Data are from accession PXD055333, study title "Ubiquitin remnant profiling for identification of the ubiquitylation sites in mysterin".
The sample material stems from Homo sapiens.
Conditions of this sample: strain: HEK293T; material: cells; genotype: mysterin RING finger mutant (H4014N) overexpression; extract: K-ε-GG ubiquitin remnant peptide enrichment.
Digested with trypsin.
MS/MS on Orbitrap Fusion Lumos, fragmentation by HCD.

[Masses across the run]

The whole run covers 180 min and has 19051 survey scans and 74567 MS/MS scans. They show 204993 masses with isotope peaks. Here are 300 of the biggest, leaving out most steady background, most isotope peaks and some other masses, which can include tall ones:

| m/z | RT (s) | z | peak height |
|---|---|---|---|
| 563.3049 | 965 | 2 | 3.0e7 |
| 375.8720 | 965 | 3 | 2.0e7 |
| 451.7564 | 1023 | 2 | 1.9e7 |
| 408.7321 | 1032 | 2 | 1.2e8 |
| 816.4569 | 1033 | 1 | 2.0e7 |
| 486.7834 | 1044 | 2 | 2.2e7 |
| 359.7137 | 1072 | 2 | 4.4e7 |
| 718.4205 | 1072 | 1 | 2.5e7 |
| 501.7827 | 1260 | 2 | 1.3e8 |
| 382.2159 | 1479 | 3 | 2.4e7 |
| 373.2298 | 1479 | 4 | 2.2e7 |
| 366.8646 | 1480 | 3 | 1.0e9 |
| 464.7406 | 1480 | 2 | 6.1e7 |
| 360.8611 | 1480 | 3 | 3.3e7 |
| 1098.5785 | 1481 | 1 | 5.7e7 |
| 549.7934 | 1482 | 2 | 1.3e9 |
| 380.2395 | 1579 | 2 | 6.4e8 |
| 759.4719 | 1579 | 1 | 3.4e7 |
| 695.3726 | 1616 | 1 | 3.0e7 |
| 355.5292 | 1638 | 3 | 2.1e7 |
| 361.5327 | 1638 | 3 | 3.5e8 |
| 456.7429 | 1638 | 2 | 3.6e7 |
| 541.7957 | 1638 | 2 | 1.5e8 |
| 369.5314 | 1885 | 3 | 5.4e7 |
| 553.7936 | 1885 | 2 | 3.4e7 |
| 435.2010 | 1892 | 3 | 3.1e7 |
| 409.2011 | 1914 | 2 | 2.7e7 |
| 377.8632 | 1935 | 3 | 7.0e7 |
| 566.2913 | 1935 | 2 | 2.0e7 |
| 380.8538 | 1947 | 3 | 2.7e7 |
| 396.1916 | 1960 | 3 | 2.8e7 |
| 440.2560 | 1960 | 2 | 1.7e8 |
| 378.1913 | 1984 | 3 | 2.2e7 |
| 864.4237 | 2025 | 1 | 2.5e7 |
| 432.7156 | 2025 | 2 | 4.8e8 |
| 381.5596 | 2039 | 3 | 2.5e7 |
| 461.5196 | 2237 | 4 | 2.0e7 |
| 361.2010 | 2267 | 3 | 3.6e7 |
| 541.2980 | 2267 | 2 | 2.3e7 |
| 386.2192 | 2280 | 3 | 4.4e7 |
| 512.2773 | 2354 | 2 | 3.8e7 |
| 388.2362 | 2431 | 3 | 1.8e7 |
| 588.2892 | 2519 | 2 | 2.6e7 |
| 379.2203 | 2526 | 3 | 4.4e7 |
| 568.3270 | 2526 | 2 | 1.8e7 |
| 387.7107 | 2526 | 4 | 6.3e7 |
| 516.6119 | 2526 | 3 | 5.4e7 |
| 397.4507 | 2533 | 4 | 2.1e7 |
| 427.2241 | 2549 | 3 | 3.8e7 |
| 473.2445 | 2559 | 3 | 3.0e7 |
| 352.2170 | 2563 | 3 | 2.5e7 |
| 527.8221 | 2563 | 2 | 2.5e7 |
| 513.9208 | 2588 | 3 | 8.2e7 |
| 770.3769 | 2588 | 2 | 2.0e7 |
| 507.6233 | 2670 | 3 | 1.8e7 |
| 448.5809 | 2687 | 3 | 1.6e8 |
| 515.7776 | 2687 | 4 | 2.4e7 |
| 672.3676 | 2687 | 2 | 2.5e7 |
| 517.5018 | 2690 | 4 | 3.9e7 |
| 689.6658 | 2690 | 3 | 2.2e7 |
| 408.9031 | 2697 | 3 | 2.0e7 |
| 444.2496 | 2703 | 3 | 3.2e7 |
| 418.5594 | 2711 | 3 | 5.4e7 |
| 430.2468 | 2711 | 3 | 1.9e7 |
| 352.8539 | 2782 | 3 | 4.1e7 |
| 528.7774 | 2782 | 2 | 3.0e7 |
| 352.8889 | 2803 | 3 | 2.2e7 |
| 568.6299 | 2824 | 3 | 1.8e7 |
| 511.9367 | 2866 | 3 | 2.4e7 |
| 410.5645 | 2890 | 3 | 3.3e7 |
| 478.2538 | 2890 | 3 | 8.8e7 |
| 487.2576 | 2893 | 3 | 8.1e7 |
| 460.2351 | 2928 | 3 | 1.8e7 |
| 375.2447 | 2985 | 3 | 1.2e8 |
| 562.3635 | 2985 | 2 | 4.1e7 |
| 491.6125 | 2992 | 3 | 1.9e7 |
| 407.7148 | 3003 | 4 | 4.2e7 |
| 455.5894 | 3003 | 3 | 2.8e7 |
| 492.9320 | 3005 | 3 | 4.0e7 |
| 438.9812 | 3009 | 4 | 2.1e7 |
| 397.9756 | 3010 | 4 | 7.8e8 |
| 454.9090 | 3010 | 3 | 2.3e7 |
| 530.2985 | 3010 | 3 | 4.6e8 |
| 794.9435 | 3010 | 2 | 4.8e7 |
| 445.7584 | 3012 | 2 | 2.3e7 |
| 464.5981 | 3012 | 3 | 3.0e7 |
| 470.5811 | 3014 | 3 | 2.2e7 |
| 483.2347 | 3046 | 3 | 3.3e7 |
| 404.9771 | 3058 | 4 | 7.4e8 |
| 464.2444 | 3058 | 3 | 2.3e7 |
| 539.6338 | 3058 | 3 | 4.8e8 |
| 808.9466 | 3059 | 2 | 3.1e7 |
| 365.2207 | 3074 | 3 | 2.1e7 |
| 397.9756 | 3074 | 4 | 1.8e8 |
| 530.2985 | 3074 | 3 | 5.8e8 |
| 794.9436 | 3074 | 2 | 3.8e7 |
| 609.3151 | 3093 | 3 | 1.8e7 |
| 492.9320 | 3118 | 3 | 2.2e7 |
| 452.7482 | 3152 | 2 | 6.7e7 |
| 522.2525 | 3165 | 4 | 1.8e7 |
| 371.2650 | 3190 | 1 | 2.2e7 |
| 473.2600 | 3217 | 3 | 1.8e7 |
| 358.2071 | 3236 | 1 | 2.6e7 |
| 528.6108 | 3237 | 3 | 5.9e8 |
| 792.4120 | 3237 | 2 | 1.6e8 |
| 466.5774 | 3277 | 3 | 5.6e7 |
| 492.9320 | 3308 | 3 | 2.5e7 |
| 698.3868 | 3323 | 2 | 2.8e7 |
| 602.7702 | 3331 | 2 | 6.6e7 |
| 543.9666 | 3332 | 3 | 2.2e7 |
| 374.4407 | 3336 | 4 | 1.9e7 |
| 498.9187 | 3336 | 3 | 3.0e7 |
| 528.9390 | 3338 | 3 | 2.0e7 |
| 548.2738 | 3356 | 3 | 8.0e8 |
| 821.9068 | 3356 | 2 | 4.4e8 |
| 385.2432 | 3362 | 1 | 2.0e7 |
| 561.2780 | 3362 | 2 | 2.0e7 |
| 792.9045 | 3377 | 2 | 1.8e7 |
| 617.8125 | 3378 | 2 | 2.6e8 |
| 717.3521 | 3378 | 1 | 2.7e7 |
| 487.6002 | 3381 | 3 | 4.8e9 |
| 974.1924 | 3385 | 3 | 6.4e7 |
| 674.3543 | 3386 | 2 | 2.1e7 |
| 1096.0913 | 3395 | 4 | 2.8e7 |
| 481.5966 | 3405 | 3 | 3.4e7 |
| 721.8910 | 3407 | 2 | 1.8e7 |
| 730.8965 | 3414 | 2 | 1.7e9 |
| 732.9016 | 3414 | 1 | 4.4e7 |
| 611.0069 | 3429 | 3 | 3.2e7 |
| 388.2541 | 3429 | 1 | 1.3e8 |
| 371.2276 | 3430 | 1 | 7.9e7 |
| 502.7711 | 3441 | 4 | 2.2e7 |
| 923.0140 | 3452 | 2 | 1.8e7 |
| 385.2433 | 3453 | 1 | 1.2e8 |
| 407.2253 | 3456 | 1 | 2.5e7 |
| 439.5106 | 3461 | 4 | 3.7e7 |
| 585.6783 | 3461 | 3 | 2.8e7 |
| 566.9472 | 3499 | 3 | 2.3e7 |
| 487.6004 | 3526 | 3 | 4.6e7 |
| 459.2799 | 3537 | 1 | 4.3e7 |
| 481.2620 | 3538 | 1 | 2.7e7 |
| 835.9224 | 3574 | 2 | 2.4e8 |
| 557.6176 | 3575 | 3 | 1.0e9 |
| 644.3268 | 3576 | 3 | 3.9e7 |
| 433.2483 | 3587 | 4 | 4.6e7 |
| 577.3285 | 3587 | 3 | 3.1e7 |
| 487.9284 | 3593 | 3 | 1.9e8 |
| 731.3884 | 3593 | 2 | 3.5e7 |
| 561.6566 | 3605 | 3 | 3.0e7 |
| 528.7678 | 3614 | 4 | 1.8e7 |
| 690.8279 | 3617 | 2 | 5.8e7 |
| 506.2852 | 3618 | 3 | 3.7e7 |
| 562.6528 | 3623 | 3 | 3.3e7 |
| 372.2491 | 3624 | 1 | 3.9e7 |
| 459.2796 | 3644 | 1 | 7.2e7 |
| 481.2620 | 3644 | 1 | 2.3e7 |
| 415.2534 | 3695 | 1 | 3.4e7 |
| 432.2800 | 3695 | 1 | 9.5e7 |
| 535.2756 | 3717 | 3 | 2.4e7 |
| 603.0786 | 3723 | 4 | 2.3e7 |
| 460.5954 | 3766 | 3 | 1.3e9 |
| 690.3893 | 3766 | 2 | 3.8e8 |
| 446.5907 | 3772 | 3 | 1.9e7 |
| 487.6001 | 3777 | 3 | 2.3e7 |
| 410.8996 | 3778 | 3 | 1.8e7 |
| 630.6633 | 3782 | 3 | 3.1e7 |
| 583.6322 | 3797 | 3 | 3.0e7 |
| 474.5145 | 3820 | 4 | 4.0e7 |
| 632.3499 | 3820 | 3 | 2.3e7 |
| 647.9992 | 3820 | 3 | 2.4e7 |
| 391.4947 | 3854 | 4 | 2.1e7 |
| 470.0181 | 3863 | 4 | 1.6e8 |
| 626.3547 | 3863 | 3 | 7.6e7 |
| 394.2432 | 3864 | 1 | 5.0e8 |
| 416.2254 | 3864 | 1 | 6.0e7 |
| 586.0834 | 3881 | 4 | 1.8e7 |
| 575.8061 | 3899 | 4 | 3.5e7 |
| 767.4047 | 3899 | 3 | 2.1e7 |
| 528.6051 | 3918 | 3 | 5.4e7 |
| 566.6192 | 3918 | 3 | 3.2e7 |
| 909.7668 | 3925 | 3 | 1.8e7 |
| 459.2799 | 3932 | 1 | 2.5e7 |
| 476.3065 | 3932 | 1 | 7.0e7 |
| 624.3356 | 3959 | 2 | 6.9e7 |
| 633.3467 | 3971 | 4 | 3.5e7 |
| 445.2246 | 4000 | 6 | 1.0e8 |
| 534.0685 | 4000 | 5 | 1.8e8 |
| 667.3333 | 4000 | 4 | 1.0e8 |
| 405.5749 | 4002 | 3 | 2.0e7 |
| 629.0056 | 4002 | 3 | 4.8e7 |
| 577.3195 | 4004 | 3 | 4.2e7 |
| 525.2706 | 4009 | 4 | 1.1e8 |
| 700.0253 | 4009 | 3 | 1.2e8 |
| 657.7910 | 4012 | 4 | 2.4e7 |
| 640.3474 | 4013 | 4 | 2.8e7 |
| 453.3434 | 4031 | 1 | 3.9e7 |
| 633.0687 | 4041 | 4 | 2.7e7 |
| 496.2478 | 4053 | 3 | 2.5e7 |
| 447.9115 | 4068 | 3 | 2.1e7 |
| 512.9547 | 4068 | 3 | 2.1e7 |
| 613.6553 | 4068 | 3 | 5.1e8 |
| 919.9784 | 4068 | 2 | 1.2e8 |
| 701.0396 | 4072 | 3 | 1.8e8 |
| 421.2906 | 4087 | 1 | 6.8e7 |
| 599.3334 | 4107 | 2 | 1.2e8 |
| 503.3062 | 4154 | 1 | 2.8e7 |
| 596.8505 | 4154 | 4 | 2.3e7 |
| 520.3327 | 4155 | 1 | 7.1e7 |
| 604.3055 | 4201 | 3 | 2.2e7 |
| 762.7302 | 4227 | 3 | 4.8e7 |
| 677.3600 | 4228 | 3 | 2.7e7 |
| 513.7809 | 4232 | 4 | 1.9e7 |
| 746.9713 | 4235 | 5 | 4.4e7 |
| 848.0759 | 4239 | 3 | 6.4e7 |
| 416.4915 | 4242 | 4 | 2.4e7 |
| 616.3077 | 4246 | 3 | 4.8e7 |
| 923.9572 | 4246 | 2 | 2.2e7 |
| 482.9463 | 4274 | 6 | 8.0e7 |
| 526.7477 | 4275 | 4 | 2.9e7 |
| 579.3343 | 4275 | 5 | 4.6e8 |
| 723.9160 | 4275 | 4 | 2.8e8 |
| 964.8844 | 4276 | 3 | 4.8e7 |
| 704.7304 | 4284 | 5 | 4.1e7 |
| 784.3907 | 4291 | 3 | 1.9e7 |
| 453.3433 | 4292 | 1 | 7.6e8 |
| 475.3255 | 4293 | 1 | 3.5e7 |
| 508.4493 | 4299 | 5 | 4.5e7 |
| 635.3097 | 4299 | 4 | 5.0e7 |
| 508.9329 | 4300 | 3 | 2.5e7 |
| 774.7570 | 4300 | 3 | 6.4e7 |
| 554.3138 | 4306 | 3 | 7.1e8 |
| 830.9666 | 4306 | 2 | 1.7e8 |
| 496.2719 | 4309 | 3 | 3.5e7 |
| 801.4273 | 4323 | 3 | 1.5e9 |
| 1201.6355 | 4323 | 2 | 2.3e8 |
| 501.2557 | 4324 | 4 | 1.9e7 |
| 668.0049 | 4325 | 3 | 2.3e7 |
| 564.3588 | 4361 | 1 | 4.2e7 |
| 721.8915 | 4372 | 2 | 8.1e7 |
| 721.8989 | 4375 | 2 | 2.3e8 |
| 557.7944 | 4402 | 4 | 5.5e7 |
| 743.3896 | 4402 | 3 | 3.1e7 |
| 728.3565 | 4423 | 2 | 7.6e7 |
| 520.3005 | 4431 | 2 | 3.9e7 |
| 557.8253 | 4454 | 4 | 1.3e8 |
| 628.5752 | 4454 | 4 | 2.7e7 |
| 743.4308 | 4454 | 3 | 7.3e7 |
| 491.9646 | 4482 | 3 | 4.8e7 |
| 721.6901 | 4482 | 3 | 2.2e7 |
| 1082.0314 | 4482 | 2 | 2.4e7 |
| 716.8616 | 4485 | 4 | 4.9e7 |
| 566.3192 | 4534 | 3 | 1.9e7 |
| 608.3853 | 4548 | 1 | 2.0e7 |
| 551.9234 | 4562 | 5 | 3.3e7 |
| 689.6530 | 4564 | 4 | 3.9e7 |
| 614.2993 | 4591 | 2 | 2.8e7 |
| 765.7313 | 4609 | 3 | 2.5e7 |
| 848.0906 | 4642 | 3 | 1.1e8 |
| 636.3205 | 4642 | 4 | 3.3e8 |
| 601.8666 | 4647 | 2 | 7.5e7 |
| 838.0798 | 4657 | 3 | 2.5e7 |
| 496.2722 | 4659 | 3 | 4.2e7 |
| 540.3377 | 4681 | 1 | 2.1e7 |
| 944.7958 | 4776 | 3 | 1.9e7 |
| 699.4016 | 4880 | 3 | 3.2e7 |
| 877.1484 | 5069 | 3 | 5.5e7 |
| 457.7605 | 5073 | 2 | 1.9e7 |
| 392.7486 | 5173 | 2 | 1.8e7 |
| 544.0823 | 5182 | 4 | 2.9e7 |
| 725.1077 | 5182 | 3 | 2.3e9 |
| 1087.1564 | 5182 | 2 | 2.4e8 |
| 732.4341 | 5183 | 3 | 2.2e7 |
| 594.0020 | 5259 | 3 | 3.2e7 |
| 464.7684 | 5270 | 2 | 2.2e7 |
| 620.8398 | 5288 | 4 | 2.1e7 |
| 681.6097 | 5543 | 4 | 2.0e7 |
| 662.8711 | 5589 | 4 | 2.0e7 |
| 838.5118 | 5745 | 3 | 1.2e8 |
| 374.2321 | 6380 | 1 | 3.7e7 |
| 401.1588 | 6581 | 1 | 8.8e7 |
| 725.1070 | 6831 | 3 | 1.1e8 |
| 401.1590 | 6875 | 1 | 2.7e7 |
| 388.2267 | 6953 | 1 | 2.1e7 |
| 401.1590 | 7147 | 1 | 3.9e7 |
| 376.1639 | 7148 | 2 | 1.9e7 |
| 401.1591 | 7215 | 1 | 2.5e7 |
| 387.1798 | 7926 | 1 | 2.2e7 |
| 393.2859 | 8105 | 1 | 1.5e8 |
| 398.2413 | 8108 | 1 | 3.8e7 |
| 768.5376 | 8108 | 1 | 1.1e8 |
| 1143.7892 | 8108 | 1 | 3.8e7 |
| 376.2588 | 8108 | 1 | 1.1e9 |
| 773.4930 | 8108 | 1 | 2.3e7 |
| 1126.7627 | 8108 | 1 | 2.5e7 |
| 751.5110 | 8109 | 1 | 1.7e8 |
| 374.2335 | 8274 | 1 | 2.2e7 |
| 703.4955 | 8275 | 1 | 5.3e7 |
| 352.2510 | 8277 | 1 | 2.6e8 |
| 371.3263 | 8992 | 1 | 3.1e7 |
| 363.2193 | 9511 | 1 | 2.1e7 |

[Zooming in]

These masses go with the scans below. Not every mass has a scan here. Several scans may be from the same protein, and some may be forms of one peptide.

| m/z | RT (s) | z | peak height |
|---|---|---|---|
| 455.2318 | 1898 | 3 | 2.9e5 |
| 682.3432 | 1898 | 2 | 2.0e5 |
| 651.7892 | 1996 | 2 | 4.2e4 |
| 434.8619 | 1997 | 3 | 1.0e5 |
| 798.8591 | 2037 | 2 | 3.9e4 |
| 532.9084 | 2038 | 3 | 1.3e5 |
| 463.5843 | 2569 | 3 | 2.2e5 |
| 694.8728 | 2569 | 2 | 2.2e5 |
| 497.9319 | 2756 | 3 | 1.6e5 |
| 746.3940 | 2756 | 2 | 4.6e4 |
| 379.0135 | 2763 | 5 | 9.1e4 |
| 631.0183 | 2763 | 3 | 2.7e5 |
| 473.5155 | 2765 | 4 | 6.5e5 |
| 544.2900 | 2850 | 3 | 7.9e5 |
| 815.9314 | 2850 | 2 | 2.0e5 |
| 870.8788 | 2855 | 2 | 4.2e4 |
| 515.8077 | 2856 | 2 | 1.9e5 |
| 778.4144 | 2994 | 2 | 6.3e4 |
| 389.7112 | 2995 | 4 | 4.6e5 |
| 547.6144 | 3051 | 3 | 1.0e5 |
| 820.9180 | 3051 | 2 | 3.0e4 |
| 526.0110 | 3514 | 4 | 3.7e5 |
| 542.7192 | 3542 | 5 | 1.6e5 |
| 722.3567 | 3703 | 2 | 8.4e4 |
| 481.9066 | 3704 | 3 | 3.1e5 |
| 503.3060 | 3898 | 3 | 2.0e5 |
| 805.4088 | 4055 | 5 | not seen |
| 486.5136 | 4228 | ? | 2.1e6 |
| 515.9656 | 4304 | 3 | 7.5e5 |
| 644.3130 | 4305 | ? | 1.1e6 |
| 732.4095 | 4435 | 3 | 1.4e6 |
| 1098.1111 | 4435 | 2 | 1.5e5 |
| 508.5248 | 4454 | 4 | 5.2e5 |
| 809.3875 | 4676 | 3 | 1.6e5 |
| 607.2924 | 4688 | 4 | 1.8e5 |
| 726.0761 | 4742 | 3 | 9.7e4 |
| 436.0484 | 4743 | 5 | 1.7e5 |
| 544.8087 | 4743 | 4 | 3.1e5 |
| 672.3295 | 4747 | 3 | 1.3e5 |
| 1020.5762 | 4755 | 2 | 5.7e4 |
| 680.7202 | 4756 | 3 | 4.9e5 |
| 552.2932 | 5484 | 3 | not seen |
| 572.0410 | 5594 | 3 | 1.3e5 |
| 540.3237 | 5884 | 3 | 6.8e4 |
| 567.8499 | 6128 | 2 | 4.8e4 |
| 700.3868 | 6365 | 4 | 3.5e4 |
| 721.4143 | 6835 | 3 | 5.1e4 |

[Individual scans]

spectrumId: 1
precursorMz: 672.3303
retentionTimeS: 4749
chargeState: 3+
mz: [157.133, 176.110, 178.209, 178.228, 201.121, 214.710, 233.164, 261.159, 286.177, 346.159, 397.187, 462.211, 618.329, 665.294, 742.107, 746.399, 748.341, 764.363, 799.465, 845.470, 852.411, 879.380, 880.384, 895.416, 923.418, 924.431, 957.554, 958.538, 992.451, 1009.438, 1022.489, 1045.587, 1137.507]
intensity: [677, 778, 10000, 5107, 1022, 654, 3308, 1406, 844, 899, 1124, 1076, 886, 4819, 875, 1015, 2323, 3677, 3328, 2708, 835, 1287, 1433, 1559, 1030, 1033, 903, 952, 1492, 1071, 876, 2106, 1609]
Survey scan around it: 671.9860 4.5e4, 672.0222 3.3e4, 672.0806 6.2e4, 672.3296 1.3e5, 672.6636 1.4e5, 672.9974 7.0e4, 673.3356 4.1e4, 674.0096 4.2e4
ID: FLDFK[GG]IQNMVGSC[Carbamidomethyl]DVK, probability 0.90
Protein: TATA-box-binding protein (TBP, P20226)
Fragment annotation: 233.164 [a2], 261.159 [b2], 618.329 [internal-LDFK[GG]], 665.294 [y6], 764.363 [y7], 895.416 [y8], 1009.438 [y9], 1137.507 [y10]
Likely co-fragmented peptide: AHEHIFGMVLMNDWSAR (3+), giving 748.341 [y6], 879.380 [y7], 923.418 [b8], 1022.489 [b9]

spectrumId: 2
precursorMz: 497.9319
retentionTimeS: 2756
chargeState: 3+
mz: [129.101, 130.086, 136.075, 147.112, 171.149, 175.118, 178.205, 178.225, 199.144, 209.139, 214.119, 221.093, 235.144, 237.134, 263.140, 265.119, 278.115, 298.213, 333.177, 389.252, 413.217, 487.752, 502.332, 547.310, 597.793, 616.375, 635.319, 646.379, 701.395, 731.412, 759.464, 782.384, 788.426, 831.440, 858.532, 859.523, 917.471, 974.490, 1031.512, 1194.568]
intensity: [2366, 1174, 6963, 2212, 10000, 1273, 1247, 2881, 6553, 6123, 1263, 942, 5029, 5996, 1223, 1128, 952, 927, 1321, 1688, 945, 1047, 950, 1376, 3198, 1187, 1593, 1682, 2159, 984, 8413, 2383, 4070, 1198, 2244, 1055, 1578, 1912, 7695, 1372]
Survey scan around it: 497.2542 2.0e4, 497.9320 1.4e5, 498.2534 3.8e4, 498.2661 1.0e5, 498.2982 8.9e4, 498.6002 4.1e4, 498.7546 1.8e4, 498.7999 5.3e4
ID: VVVYGGEGDNLK[GG]K, probability 0.99
Protein: E3 ubiquitin-protein ligase HECTD3 (HECTD3, Q5T447)
Fragment annotation: 129.101 [y1-H2O], 130.086 [y1-NH3], 136.075 [imm. Y], 147.112 [y1], 171.149 [a2], 199.144 [b2], 221.093 [internal-YG], 235.144 [internal-VY-CO], 263.140 [internal-VY], 278.115 [internal-YGG], 298.213 [b3], 389.252 [y2], 487.752 [y8++], 502.332 [y3], 597.793 [y10++], 616.375 [y4], 731.412 [y5], 788.426 [y6], 917.471 [y7], 974.490 [y8], 1031.512 [y9], 1194.568 [y10]

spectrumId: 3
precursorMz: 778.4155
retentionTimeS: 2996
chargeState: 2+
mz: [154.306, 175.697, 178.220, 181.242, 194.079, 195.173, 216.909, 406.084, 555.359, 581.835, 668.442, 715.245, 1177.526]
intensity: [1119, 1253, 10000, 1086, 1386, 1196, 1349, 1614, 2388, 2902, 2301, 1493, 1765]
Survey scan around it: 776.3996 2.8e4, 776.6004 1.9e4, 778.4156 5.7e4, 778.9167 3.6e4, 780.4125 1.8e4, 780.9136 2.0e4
ID: YTEHK[GG]DIPLGIR, probability 0.90
Protein: Nuclear protein localization protein 4 homolog (NPLOC4, Q8TAT6)
Fragment annotation: 555.359 [y5], 581.835 [y9++], 668.442 [y6]

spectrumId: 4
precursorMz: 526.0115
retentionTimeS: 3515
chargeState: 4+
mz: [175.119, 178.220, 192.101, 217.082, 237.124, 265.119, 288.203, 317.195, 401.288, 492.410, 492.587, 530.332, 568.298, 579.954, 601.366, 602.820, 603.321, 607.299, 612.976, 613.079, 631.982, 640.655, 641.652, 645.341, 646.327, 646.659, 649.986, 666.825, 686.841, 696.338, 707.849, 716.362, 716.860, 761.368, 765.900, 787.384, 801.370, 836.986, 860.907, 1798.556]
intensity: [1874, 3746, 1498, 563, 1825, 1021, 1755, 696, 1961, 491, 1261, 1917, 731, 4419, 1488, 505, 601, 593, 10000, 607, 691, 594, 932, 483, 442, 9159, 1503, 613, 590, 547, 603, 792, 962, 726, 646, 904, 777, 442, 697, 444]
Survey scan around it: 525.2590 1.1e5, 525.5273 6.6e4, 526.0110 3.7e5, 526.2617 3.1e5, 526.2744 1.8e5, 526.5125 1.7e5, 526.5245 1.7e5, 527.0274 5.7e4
ID: no confident match

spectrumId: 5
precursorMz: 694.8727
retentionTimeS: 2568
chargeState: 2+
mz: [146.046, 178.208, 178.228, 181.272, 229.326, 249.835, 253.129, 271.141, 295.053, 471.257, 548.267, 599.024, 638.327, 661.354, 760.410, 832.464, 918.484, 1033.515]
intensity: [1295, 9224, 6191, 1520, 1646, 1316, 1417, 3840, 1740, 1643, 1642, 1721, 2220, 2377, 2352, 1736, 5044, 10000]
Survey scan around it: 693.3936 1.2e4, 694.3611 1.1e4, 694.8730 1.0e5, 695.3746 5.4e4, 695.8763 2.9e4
ID: LK[GG]DSAVLDQSAK, probability 0.99
Protein: Rab11 family-interacting protein 5 (RAB11FIP5, Q9BXF6)
Fragment annotation: 471.257 [b3], 548.267 [y5], 638.327 [y11++], 661.354 [y6], 760.410 [y7], 918.484 [y9], 1033.515 [y10]

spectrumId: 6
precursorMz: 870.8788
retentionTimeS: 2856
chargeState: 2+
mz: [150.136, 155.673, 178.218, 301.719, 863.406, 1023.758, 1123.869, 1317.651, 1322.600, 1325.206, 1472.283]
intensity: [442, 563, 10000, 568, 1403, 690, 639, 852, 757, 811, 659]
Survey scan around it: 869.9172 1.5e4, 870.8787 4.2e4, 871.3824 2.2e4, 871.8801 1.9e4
ID: TMDAGC[Carbamidomethyl]K[GG]PYMAPER, probability 0.60
Protein: Dual specificity mitogen-activated protein kinase kinase 3 (MAP2K3, P46734), if the peptide is right
Fragment annotation: 863.406 [y7], 1322.600 [y10]

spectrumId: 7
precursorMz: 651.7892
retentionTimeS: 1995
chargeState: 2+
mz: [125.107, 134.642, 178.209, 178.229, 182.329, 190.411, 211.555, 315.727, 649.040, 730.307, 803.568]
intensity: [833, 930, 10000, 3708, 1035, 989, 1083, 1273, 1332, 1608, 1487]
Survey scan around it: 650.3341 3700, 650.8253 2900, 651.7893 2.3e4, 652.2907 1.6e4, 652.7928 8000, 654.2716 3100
ID: NSEK[GG]YGDGYR, probability 0.60
Protein: DBIRD complex subunit ZNF326 (ZNF326, Q5BKZ1), if the peptide is right
Fragment annotation: 730.307 [y6]

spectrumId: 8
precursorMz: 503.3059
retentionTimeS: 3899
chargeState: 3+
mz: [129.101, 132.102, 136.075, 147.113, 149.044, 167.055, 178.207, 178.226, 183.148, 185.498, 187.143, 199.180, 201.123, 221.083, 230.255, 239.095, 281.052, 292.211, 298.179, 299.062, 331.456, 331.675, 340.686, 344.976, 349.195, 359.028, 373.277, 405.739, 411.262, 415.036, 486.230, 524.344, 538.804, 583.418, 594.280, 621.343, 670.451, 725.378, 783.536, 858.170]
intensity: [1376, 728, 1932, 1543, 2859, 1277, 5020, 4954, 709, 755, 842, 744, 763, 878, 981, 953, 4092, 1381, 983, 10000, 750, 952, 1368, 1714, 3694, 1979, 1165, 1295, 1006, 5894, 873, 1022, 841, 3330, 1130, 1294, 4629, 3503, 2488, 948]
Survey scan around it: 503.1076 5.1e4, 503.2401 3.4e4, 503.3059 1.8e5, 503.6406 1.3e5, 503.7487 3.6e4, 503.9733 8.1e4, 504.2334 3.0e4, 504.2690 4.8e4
ID: HK[GG]MTLISPIILK, probability 0.90
Protein: Lysine-specific demethylase 4B (KDM4B, O94953)
Fragment annotation: 129.101 [y1-H2O], 147.113 [y1], 187.143 [y3++], 292.211 [y5++], 298.179 [internal-ISP], 373.277 [y3], 411.262 [internal-LISP], 583.418 [y5], 594.280 [b4-H2O], 670.451 [y6], 725.378 [b5], 783.536 [y7]

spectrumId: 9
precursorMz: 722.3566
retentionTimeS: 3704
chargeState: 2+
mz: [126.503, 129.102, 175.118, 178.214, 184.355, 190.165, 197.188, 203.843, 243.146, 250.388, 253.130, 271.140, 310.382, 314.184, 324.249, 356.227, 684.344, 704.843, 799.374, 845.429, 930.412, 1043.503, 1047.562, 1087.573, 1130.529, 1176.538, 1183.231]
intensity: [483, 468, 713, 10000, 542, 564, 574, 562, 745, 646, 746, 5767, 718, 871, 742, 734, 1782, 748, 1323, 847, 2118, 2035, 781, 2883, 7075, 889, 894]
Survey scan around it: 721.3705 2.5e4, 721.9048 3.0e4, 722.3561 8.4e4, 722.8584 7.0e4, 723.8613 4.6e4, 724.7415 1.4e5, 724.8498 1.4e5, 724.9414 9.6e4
ID: AK[GG]SLMDQYFAR, probability 0.99
Protein: Eukaryotic translation initiation factor 4 gamma 2 (EIF4G2, P78344)
Fragment annotation: 175.118 [y1], 314.184 [b2], 684.344 [y5], 799.374 [y6], 930.412 [y7], 1043.503 [y8], 1130.529 [y9]

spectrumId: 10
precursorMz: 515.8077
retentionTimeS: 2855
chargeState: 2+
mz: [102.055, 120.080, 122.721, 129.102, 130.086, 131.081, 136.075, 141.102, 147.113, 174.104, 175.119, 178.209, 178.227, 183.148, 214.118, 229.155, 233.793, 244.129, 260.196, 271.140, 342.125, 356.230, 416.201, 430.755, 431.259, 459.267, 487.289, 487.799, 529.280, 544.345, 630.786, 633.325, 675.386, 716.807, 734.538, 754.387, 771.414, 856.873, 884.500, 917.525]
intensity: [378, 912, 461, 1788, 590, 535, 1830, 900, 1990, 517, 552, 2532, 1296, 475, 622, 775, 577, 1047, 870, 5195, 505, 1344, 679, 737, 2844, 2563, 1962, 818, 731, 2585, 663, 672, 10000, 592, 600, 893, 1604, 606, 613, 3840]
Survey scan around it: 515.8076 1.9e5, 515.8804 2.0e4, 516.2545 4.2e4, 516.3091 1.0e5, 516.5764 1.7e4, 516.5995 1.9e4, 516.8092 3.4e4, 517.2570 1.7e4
ID: IK[GG]MLGNIK, probability 0.99
Protein: Eukaryotic translation initiation factor 4 gamma 2 (EIF4G2, P78344)
Fragment annotation: 129.102 [y1-H2O], 130.086 [y1-NH3], 147.113 [y1], 260.196 [y2], 356.230 [b2], 431.259 [y4], 459.267 [y7++], 544.345 [y5], 675.386 [y6], 754.387 [b6-NH3], 771.414 [b6], 884.500 [b7], 917.525 [y7]

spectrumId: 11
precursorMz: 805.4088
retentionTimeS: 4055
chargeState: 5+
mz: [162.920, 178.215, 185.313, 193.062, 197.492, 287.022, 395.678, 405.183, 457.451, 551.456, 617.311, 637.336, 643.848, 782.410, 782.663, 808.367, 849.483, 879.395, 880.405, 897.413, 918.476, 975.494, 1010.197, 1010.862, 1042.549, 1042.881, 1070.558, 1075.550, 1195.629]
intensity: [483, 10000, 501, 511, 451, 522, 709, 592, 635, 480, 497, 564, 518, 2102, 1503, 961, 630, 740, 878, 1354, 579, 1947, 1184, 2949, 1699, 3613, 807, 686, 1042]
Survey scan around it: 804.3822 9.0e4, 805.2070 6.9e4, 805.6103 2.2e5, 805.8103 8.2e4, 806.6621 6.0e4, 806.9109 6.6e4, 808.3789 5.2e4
ID: GPGPGGSAASSAPPAATAQVLQAQPEKPQHYTYLK[GG]EFR isolated at M+1, probability 0.35; GPGPGGSAASSAPPAATAQVLQAQPEK[GG]PQHYTYLKEFR isolated at M+1, probability 0.20
Protein: RING finger protein unkempt homolog (UNK, Q9C0B0), if the peptide is right
Fragment annotation for the leading candidate: 405.183 [b6-H2O], 617.311 [y8++], 808.367 [b11-H2O], 879.395 [b12-H2O], 880.405 [b12-H2O isotope], 897.413 [b12], 918.476 [y13-NH3++], 975.494 [y14++], 1010.197 [y25+++], 1042.549 [y26+++], 1042.881 [y26+++ isotope], 1070.558 [y7], 1195.629 [y18++]

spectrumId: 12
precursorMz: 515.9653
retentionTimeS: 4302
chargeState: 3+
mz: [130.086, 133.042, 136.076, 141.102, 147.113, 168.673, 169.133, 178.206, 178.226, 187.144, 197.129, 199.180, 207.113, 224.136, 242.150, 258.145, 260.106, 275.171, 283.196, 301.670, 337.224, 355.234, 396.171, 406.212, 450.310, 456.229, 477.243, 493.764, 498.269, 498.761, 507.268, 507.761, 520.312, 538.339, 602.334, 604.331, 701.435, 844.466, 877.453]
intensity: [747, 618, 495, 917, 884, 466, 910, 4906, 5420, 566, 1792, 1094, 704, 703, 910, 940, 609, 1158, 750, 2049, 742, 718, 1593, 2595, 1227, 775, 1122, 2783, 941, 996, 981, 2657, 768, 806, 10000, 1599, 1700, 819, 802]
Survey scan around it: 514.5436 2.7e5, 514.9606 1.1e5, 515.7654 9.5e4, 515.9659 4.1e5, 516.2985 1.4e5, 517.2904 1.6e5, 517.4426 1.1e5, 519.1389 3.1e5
ID: QLLLSFK[GG]PVMQK, probability 0.99
Protein: Eukaryotic translation initiation factor 4 gamma 2 (EIF4G2, P78344)
Fragment annotation: 130.086 [y1-NH3], 147.113 [y1], 224.136 [b2-H2O], 242.150 [b2], 258.145 [y2-NH3], 275.171 [y2], 301.670 [y5++], 337.224 [b3-H2O], 355.234 [b3], 406.212 [y3], 450.310 [b4-H2O], 456.229 [internal-PVMQ], 477.243 [internal-SFK[GG]], 602.334 [y5], 844.466 [y6]

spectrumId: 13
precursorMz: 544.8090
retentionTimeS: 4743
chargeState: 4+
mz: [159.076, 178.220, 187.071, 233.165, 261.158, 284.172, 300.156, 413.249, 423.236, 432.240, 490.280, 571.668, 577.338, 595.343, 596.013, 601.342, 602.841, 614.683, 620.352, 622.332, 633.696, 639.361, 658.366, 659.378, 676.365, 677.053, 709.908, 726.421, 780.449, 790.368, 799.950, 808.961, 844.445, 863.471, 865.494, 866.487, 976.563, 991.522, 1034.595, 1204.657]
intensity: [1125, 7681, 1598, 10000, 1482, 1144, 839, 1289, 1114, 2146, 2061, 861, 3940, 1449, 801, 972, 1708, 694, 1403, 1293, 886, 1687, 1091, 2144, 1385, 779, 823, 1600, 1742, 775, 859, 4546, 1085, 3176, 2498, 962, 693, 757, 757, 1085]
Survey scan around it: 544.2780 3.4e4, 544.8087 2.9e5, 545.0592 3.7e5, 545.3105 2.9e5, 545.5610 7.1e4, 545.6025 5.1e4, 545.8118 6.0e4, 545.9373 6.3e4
ID: FIGELGK[GG]LDLIHESILHK, probability 0.99
Protein: Eukaryotic translation initiation factor 4 gamma 2 (EIF4G2, P78344)
Fragment annotation: 159.076 [internal-GE-CO], 187.071 [internal-GE], 233.165 [a2], 261.158 [b2], 284.172 [y2], 300.156 [internal-IGE], 413.249 [internal-LGK[GG]], 423.236 [y7-H2O++], 432.240 [y7++], 577.338 [y14+++], 602.841 [y10++], 620.352 [y15+++], 639.361 [y16+++], 659.378 [y11++], 677.053 [y17+++], 726.421 [y6], 780.449 [y12++], 799.950 [y13-H2O++], 808.961 [y13++], 863.471 [y7], 865.494 [y14++], 976.563 [y8], 1204.657 [y10]

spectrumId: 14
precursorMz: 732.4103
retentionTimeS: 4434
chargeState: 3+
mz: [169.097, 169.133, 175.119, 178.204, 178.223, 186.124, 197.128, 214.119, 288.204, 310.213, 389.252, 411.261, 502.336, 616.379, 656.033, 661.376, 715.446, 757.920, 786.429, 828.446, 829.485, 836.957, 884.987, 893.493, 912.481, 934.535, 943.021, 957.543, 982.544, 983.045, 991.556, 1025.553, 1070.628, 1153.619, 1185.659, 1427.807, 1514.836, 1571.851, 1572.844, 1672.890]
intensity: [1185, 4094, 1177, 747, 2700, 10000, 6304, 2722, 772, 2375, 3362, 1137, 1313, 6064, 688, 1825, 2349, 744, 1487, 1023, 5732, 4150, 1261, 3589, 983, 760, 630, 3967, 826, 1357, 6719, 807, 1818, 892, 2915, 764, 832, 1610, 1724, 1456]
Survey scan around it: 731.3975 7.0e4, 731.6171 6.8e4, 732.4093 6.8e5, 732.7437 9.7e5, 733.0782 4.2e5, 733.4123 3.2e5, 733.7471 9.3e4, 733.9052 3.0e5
ID: NVPVITGSK[GG]DLQNVNITLR, probability 0.99
Protein: Prohibitin 1 (PHB1, P35232)
Fragment annotation: 169.133 [internal-VP-CO], 175.119 [y1], 186.124 [a2], 197.128 [internal-VP], 214.119 [b2], 288.204 [y2], 310.213 [internal-PVI], 389.252 [y3], 411.261 [internal-PVIT], 502.336 [y4], 616.379 [y5], 661.376 [y17+++], 715.446 [y6], 757.920 [y12++], 786.429 [y13++], 828.446 [y14-NH3++], 829.485 [y7], 836.957 [y14++], 884.987 [y15-NH3++], 893.493 [y15++], 943.021 [y16++], 957.543 [y8], 982.544 [y17-H2O++], 983.045 [y17-NH3++], 991.556 [y17++], 1070.628 [y9], 1185.659 [y10], 1427.807 [y11], 1514.836 [y12], 1571.851 [y13], 1572.844 [y13 isotope], 1672.890 [y14]

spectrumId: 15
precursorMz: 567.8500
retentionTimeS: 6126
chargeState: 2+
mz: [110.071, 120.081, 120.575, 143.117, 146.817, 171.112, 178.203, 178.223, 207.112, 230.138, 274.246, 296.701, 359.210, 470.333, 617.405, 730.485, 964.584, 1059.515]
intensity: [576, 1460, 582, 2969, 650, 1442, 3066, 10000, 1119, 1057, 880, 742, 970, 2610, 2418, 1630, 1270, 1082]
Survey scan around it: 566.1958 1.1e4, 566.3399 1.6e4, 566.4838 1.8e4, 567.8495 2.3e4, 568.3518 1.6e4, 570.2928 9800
ID: GLSFLFPLLK, probability 0.90
Protein: Eukaryotic translation initiation factor 4 gamma 2 (EIF4G2, P78344)
Fragment annotation: 120.081 [imm. F], 143.117 [a2], 171.112 [b2], 470.333 [y4], 617.405 [y5], 730.485 [y6], 964.584 [y8]

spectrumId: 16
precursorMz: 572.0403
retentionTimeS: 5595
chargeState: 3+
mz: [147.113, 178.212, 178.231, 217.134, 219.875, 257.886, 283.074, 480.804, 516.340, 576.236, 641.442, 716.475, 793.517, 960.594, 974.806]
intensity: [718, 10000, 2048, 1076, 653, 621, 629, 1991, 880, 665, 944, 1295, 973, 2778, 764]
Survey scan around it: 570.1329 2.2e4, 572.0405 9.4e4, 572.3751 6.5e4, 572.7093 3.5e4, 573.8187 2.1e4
ID: KTLGIKLPFLVMIIK, probability 0.90
Protein: Cilia- and flagella-associated protein 20 (CFAP20, Q9Y6A4)
Fragment annotation: 147.113 [y1], 480.804 [y8++], 641.442 [b6], 716.475 [y6], 793.517 [y14++], 960.594 [y8]

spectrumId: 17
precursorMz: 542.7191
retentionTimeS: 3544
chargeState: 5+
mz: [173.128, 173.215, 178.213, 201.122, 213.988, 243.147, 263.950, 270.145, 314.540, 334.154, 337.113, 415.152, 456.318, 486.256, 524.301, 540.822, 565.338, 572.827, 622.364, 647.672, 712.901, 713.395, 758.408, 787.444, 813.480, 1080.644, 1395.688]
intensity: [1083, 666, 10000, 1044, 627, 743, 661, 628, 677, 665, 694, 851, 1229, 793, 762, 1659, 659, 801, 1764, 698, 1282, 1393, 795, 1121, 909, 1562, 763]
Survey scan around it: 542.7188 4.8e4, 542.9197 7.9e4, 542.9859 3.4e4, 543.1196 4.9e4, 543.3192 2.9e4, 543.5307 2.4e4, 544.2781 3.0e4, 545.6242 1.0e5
ID: TQKPPQKPAPAVVSVTPAVK[GG]DPLVK, probability 0.60
Protein: Integrator complex subunit 12 (INTS12, Q96CB8), if the peptide is right
Fragment annotation: 270.145 [internal-TPA], 456.318 [y4], 540.822 [y9++], 572.827 [b11++], 622.364 [b12++], 813.480 [y6], 1080.644 [y9]

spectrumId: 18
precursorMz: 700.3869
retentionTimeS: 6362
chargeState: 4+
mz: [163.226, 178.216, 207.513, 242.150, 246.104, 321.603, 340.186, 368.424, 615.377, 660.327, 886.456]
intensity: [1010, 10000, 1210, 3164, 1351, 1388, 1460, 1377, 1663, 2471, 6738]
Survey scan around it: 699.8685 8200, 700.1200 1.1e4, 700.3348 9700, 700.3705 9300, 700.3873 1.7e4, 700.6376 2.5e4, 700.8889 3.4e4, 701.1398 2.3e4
ID: LQLLGFLK[GG]PELLGSEFTHLEFPR, probability 0.60
Protein: Protein phosphatase 1J (PPM1J, Q5JR12), if the peptide is right
Fragment annotation: 242.150 [b2], 340.186 [internal-PEL], 660.327 [y11++], 886.456 [y15++]

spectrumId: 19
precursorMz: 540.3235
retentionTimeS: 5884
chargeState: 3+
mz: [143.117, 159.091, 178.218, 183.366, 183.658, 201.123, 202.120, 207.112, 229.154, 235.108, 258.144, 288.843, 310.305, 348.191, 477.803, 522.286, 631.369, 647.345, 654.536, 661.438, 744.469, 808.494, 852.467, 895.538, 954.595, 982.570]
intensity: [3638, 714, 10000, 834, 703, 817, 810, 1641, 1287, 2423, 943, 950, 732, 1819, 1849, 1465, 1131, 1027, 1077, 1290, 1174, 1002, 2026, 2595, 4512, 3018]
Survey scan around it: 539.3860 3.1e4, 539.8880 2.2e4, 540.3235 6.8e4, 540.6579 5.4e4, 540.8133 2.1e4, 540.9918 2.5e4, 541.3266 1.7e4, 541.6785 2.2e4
ID: GLSFLFPLLK[GG]LEK, probability 0.50; GLSFLFPLLKLEK[GG], probability 0.40
Protein: Eukaryotic translation initiation factor 4 gamma 2 (EIF4G2, P78344)
Fragment annotation for the leading candidate: 143.117 [a2], 258.144 [b3], 348.191 [internal-LSF], 477.803 [y7++], 631.369 [y4], 647.345 [b6-H2O], 744.469 [y5], 808.494 [internal-PLLK[GG]LE], 954.595 [y7]

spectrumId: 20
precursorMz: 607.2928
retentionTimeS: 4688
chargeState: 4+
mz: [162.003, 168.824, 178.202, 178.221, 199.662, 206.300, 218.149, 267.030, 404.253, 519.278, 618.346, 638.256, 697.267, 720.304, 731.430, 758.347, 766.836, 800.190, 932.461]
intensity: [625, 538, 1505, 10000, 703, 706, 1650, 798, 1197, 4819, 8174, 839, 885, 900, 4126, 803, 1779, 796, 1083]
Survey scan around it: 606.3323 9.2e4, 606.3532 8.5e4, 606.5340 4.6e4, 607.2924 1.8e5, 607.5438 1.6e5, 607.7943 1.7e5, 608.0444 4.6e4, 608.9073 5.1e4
ID: EGHVK[GG]MC[Carbamidomethyl]DFGISGYLVDSVAK, probability 0.90
Protein: Dual specificity mitogen-activated protein kinase kinase 3 (MAP2K3, P46734)
Fragment annotation: 218.149 [y2], 404.253 [y4], 519.278 [y5], 618.346 [y6], 731.430 [y7], 766.836 [b13++]

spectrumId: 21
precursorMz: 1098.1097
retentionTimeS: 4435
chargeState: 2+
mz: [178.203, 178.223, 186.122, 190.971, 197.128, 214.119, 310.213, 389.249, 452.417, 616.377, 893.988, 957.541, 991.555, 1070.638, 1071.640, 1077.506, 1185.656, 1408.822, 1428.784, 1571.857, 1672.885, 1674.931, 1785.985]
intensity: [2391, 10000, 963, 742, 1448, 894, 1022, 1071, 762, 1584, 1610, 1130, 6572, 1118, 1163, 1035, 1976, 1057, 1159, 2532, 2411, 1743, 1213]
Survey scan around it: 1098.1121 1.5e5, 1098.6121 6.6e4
Same neutral mass as scan 14, at another charge and at about the same time. Recurring here: scan 14's y3, y5, y8, y9, y10, y13, y14 and y17++.
ID: NVPVITGSK[GG]DLQNVNITLR, probability 0.99
Protein: Prohibitin 1 (PHB1, P35232)
Fragment annotation: 186.122 [a2], 197.128 [internal-VP], 214.119 [b2], 310.213 [internal-PVI], 389.249 [y3], 616.377 [y5], 957.541 [y8], 991.555 [y17++], 1070.638 [y9], 1071.640 [y9 isotope], 1185.656 [y10], 1571.857 [y13], 1672.885 [y14], 1785.985 [y15]

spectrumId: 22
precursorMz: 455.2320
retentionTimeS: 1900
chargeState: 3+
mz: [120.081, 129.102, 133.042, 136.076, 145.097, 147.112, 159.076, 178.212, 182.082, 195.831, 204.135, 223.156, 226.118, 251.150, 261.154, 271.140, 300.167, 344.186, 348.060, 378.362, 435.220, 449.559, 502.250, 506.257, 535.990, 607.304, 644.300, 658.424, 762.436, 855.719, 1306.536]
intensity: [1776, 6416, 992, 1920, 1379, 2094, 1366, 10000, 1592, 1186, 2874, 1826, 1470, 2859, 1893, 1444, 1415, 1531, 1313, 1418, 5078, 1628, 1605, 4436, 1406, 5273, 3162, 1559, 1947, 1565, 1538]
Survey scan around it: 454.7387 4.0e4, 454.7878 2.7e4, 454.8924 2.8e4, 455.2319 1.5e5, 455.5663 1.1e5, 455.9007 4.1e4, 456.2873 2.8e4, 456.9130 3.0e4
ID: NK[GG]TGEITASSNK, probability 0.99
Protein: Nuclear protein localization protein 4 homolog (NPLOC4, Q8TAT6)
Fragment annotation: 129.102 [y1-H2O], 147.112 [y1], 261.154 [y2], 435.220 [y4], 449.559 [precursor-NH3+++], 506.257 [y5], 607.304 [y6], 644.300 [b5]

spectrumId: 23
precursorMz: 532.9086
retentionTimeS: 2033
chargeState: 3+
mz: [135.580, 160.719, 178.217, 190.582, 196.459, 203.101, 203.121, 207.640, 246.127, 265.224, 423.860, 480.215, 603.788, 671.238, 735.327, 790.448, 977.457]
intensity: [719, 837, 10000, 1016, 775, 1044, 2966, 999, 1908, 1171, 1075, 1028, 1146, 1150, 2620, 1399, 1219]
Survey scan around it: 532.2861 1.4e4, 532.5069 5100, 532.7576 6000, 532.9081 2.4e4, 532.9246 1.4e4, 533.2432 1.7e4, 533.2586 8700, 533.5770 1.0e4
ID: MVC[Carbamidomethyl]TGAK[GG]SEEQSR, probability 0.90
Protein: TATA-box-binding protein (TBP, P20226) (or a close relative)
Fragment annotation: 203.121 [a2], 603.788 [y10++], 735.327 [y6], 977.457 [y7]

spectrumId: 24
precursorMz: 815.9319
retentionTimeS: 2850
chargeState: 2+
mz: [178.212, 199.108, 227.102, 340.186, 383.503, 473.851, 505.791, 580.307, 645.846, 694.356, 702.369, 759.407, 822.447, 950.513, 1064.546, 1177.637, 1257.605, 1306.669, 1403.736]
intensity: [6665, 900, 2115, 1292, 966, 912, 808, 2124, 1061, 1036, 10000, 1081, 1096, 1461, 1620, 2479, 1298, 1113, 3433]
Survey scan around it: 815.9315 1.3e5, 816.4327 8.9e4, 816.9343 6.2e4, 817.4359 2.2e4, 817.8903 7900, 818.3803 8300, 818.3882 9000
ID: INPELNQK[GG]GYNVK, probability 0.98
Protein: Dual specificity mitogen-activated protein kinase kinase 3 (MAP2K3, P46734)
Fragment annotation: 199.108 [internal-PE-CO], 227.102 [internal-PE], 340.186 [internal-PEL], 580.307 [y5], 702.369 [y11++], 822.447 [y6], 950.513 [y7], 1064.546 [y8], 1177.637 [y9], 1306.669 [y10], 1403.736 [y11]

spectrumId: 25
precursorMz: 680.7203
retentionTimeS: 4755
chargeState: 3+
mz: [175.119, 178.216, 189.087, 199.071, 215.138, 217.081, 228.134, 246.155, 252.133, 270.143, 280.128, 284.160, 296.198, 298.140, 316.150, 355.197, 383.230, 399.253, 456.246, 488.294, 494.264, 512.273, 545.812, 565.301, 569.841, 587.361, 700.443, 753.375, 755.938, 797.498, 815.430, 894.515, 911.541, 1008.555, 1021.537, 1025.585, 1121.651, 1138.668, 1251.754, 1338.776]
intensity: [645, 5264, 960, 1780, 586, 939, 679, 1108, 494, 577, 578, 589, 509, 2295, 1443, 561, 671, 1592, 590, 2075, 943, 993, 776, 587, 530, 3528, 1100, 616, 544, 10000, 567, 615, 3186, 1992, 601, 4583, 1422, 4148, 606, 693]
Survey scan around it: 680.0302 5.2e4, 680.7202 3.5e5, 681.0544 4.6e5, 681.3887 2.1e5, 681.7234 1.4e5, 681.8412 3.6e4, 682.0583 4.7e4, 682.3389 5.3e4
ID: ESVLTATSILNNPIVK[GG]AR, probability 0.99
Protein: DBIRD complex subunit ZNF326 (ZNF326, Q5BKZ1)
Fragment annotation: 175.119 [y1], 189.087 [a2], 199.071 [b2-H2O], 215.138 [internal-LT], 217.081 [b2], 228.134 [internal-LN], 246.155 [y2], 298.140 [b3-H2O], 316.150 [b3], 399.253 [y6++], 488.294 [y3], 512.273 [b5-H2O], 569.841 [y9++], 587.361 [y4], 700.443 [y5], 755.938 [y13++], 797.498 [y6], 894.515 [y7-NH3], 911.541 [y7], 1008.555 [y8-NH3], 1025.585 [y8], 1121.651 [y9-NH3], 1138.668 [y9], 1251.754 [y10], 1338.776 [y11]

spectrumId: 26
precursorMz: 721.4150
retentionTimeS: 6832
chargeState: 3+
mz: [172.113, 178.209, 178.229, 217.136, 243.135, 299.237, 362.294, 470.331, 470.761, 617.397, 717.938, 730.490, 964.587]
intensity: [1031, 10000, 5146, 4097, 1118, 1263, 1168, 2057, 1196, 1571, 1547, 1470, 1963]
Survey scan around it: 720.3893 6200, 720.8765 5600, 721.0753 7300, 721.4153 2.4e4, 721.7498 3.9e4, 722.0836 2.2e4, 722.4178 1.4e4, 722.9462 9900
Compared with scan 15, the neutral mass is about 1027.54 Da heavier. Recurring here: scan 15's y4, y5, y6 and y8.
ID: MLEILEGK[GG]GLSFLFPLLK, probability 0.60
Protein: Eukaryotic translation initiation factor 4 gamma 2 (EIF4G2, P78344), if the peptide is right
Fragment annotation: 217.136 [a2], 470.331 [y4], 617.397 [y5], 730.490 [y6], 964.587 [y8]

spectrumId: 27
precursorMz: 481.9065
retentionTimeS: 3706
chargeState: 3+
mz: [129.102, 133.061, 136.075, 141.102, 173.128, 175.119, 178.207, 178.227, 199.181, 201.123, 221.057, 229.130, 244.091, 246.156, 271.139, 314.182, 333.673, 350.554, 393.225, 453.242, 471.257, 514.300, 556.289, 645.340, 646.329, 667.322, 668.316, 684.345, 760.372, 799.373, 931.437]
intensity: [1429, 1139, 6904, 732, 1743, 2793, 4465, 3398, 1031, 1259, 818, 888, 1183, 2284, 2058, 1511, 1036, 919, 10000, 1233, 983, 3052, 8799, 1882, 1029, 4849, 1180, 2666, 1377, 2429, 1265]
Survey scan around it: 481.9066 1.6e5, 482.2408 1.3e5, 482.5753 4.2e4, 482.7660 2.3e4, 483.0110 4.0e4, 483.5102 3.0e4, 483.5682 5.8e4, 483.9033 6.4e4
The same neutral mass as scan 9, in a different charge state and at about the same time. Recurring here: that scan's b2, y1, y5 and y6.
ID: AK[GG]SLMDQYFAR, probability 0.99
Protein: Eukaryotic translation initiation factor 4 gamma 2 (EIF4G2, P78344)
Fragment annotation: 136.075 [imm. Y], 173.128 [internal-SL-CO], 175.119 [y1], 201.123 [internal-SL], 229.130 [y2-NH3], 244.091 [internal-DQ], 246.156 [y2], 314.182 [b2], 393.225 [y3], 514.300 [b4], 556.289 [y4], 645.340 [b5], 667.322 [y5-NH3], 684.345 [y5], 760.372 [b6], 799.373 [y6]

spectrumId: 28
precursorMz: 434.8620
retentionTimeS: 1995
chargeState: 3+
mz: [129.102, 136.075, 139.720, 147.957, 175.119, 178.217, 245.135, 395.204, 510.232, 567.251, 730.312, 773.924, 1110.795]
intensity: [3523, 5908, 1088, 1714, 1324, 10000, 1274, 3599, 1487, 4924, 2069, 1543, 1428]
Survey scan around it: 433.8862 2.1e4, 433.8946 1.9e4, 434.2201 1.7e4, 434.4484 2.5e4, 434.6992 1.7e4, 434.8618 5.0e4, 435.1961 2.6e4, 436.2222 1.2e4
ID: NSEK[GG]YGDGYR, probability 0.99
Protein: DBIRD complex subunit ZNF326 (ZNF326, Q5BKZ1)
Fragment annotation: 136.075 [imm. Y], 175.119 [y1], 395.204 [y3], 510.232 [y4], 567.251 [y5], 730.312 [y6]

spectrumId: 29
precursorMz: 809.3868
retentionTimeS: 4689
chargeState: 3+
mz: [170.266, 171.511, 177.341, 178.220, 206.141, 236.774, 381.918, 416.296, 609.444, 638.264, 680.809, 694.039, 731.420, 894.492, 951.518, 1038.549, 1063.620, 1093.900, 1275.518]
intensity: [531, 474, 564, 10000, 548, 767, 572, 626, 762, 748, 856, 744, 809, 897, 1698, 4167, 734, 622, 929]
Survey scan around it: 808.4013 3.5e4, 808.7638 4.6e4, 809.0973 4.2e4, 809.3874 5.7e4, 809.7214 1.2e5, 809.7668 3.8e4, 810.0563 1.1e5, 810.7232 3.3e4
ID: EGHVK[GG]MC[Carbamidomethyl]DFGISGYLVDSVAK, probability 0.90
Protein: Dual specificity mitogen-activated protein kinase kinase 3 (MAP2K3, P46734)
Fragment annotation: 638.264 [b10++], 731.420 [y7], 894.492 [y8], 951.518 [y9], 1038.549 [y10], 1275.518 [b10]

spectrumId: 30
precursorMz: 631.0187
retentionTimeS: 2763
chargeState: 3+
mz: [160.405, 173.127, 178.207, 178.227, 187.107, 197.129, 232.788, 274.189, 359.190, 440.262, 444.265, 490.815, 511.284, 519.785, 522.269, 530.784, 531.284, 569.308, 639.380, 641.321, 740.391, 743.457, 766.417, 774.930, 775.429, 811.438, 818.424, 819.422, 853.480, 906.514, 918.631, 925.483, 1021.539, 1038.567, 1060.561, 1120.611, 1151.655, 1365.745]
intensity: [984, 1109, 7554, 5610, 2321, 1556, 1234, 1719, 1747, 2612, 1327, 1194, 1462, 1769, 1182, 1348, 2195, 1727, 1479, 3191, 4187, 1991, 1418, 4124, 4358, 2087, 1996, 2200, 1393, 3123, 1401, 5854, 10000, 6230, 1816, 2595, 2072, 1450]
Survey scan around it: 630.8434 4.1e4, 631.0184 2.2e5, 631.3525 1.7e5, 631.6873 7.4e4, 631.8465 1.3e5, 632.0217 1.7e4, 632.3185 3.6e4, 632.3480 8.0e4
ID: DVKPSNVLINK[GG]EGHVK, probability 0.99
Protein: Dual specificity mitogen-activated protein kinase kinase 3 (MAP2K3, P46734)
Fragment annotation: 187.107 [a2], 440.262 [y4], 511.284 [y8-NH3++], 519.785 [y8++], 569.308 [y5], 641.321 [b6], 740.391 [b7], 766.417 [y13-NH3++], 774.930 [y13++], 775.429 [y13++ isotope], 811.438 [y6], 853.480 [b8], 925.483 [y7], 1021.539 [y8-NH3], 1038.567 [y8], 1151.655 [y9]

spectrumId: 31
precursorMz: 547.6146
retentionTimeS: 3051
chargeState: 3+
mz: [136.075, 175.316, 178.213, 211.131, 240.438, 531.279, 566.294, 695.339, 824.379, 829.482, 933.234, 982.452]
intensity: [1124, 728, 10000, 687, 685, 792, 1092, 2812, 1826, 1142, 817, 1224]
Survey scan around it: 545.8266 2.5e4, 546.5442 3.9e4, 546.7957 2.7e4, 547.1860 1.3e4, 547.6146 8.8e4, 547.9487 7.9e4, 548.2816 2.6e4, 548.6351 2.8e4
ID: VGK[GG]FLSAEEYQQK, probability 0.90
Protein: N-terminal kinase-like protein (SCYL1, Q96KG9)
Fragment annotation: 136.075 [imm. Y], 566.294 [y4], 695.339 [y5], 824.379 [y6], 982.452 [y8]

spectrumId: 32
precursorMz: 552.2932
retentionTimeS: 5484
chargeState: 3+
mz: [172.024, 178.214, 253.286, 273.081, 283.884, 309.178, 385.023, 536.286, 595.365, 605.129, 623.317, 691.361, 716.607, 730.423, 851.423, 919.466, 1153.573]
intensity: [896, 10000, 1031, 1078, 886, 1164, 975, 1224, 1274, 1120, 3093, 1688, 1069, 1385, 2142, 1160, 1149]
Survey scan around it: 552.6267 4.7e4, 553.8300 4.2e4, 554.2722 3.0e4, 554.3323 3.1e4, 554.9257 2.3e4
ID: FGMK[GG]IIDISDVFR, probability 0.90
Protein: Aspartate--tRNA ligase, mitochondrial (DARS2, Q6PI48)
Fragment annotation: 536.286 [y4], 623.317 [y5], 691.361 [b5], 851.423 [y7], 919.466 [b7]

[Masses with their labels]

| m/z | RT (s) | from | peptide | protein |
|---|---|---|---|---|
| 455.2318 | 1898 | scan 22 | NK[GG]TGEITASSNK | NPLOC4 |
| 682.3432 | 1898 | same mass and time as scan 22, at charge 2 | NK[GG]TGEITASSNK | NPLOC4 |
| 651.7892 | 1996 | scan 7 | NSEK[GG]YGDGYR (uncertain) | ZNF326, if the peptide is right |
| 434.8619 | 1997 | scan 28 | NSEK[GG]YGDGYR | ZNF326 |
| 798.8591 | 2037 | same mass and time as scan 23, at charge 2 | MVC[Carbamidomethyl]TGAK[GG]SEEQSR | TBP (or a close relative) |
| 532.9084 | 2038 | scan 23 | MVC[Carbamidomethyl]TGAK[GG]SEEQSR | TBP (or a close relative) |
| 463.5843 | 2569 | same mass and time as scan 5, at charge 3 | LK[GG]DSAVLDQSAK | RAB11FIP5 |
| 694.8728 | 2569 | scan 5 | LK[GG]DSAVLDQSAK | RAB11FIP5 |
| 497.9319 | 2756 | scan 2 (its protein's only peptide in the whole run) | VVVYGGEGDNLK[GG]K | HECTD3 (rests on one peptide) |
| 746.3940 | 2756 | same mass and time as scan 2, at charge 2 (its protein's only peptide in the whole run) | VVVYGGEGDNLK[GG]K | HECTD3 (rests on one peptide) |
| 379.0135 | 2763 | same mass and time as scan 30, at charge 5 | DVKPSNVLINK[GG]EGHVK | MAP2K3 |
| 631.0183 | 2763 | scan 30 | DVKPSNVLINK[GG]EGHVK | MAP2K3 |
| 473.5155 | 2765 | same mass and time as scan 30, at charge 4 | DVKPSNVLINK[GG]EGHVK | MAP2K3 |
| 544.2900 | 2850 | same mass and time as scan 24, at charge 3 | INPELNQK[GG]GYNVK | MAP2K3 |
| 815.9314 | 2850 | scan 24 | INPELNQK[GG]GYNVK | MAP2K3 |
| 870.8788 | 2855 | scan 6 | TMDAGC[Carbamidomethyl]K[GG]PYMAPER (uncertain) | MAP2K3, if the peptide is right |
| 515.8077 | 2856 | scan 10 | IK[GG]MLGNIK | EIF4G2 |
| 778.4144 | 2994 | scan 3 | YTEHK[GG]DIPLGIR | NPLOC4 |
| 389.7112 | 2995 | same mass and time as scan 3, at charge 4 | YTEHK[GG]DIPLGIR | NPLOC4 |
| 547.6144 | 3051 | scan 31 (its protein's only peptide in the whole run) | VGK[GG]FLSAEEYQQK | SCYL1 (rests on one peptide) |
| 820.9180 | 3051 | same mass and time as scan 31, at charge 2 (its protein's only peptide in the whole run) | VGK[GG]FLSAEEYQQK | SCYL1 (rests on one peptide) |
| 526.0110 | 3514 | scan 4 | unknown | - |
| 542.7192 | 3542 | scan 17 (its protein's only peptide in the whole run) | TQKPPQKPAPAVVSVTPAVK[GG]DPLVK (uncertain) | INTS12, if the peptide is right (rests on one peptide) |
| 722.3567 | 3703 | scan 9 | AK[GG]SLMDQYFAR | EIF4G2 |
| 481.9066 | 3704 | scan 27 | AK[GG]SLMDQYFAR | EIF4G2 |
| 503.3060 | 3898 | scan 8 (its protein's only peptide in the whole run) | HK[GG]MTLISPIILK | KDM4B (rests on one peptide) |
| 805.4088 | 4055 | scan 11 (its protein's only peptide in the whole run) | GPGPGGSAASSAPPAATAQVLQAQPEKPQHYTYLK[GG]EFR isolated at M+1 (only a guess) | UNK, if the peptide is right (rests on one peptide) |
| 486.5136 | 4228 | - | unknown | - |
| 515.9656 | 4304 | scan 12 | QLLLSFK[GG]PVMQK | EIF4G2 |
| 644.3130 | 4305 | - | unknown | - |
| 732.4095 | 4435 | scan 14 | NVPVITGSK[GG]DLQNVNITLR | PHB1 |
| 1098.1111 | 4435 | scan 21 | NVPVITGSK[GG]DLQNVNITLR | PHB1 |
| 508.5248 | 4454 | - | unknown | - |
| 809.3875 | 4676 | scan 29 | EGHVK[GG]MC[Carbamidomethyl]DFGISGYLVDSVAK | MAP2K3 |
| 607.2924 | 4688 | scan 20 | EGHVK[GG]MC[Carbamidomethyl]DFGISGYLVDSVAK | MAP2K3 |
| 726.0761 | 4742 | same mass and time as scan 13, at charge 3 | FIGELGK[GG]LDLIHESILHK | EIF4G2 |
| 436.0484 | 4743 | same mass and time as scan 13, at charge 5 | FIGELGK[GG]LDLIHESILHK | EIF4G2 |
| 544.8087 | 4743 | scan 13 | FIGELGK[GG]LDLIHESILHK | EIF4G2 |
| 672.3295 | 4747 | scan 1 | FLDFK[GG]IQNMVGSC[Carbamidomethyl]DVK | TBP |
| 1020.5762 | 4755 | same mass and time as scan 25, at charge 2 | ESVLTATSILNNPIVK[GG]AR | ZNF326 |
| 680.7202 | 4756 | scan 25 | ESVLTATSILNNPIVK[GG]AR | ZNF326 |
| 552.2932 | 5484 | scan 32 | FGMK[GG]IIDISDVFR | DARS2 |
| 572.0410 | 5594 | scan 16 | KTLGIKLPFLVMIIK | CFAP20 |
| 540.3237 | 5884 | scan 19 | GLSFLFPLLK[GG]LEK (site uncertain) | EIF4G2 |
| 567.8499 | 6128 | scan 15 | GLSFLFPLLK | EIF4G2 |
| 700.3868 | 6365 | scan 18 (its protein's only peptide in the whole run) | LQLLGFLK[GG]PELLGSEFTHLEFPR (uncertain) | PPM1J, if the peptide is right (rests on one peptide) |
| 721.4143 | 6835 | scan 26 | MLEILEGK[GG]GLSFLFPLLK (uncertain) | EIF4G2, if the peptide is right |

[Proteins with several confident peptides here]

- Scans 1 and 23: 2 peptides of TATA-box-binding protein (TBP, P20226). These scans cover residues 219-231 and 250-265 of its 339 residues. 1 of the peptides could also come from a close relative.
- Scans 3 and 22: 2 peptides of Nuclear protein localization protein 4 homolog (NPLOC4, Q8TAT6). These scans cover residues 51-62 and 256-267 of its 608 residues.
- Scans 9, 10, 12, 13, 15, 19 and 27: 6 peptides of Eukaryotic translation initiation factor 4 gamma 2 (EIF4G2, P78344). These scans cover residues 205-230, 270-280, 723-735 and 807-818 of its 907 residues. Scan 26 may belong here too.
- Scans 20, 24, 29 and 30: 3 peptides of Dual specificity mitogen-activated protein kinase kinase 3 (MAP2K3, P46734). These scans cover residues 190-221 and 236-248 of its 347 residues. Scan 6 may belong here too.
- Scans 25 and 28: 2 peptides of DBIRD complex subunit ZNF326 (ZNF326, Q5BKZ1). These scans cover residues 300-309 and 444-461 of its 582 residues. Scan 7 may belong here too.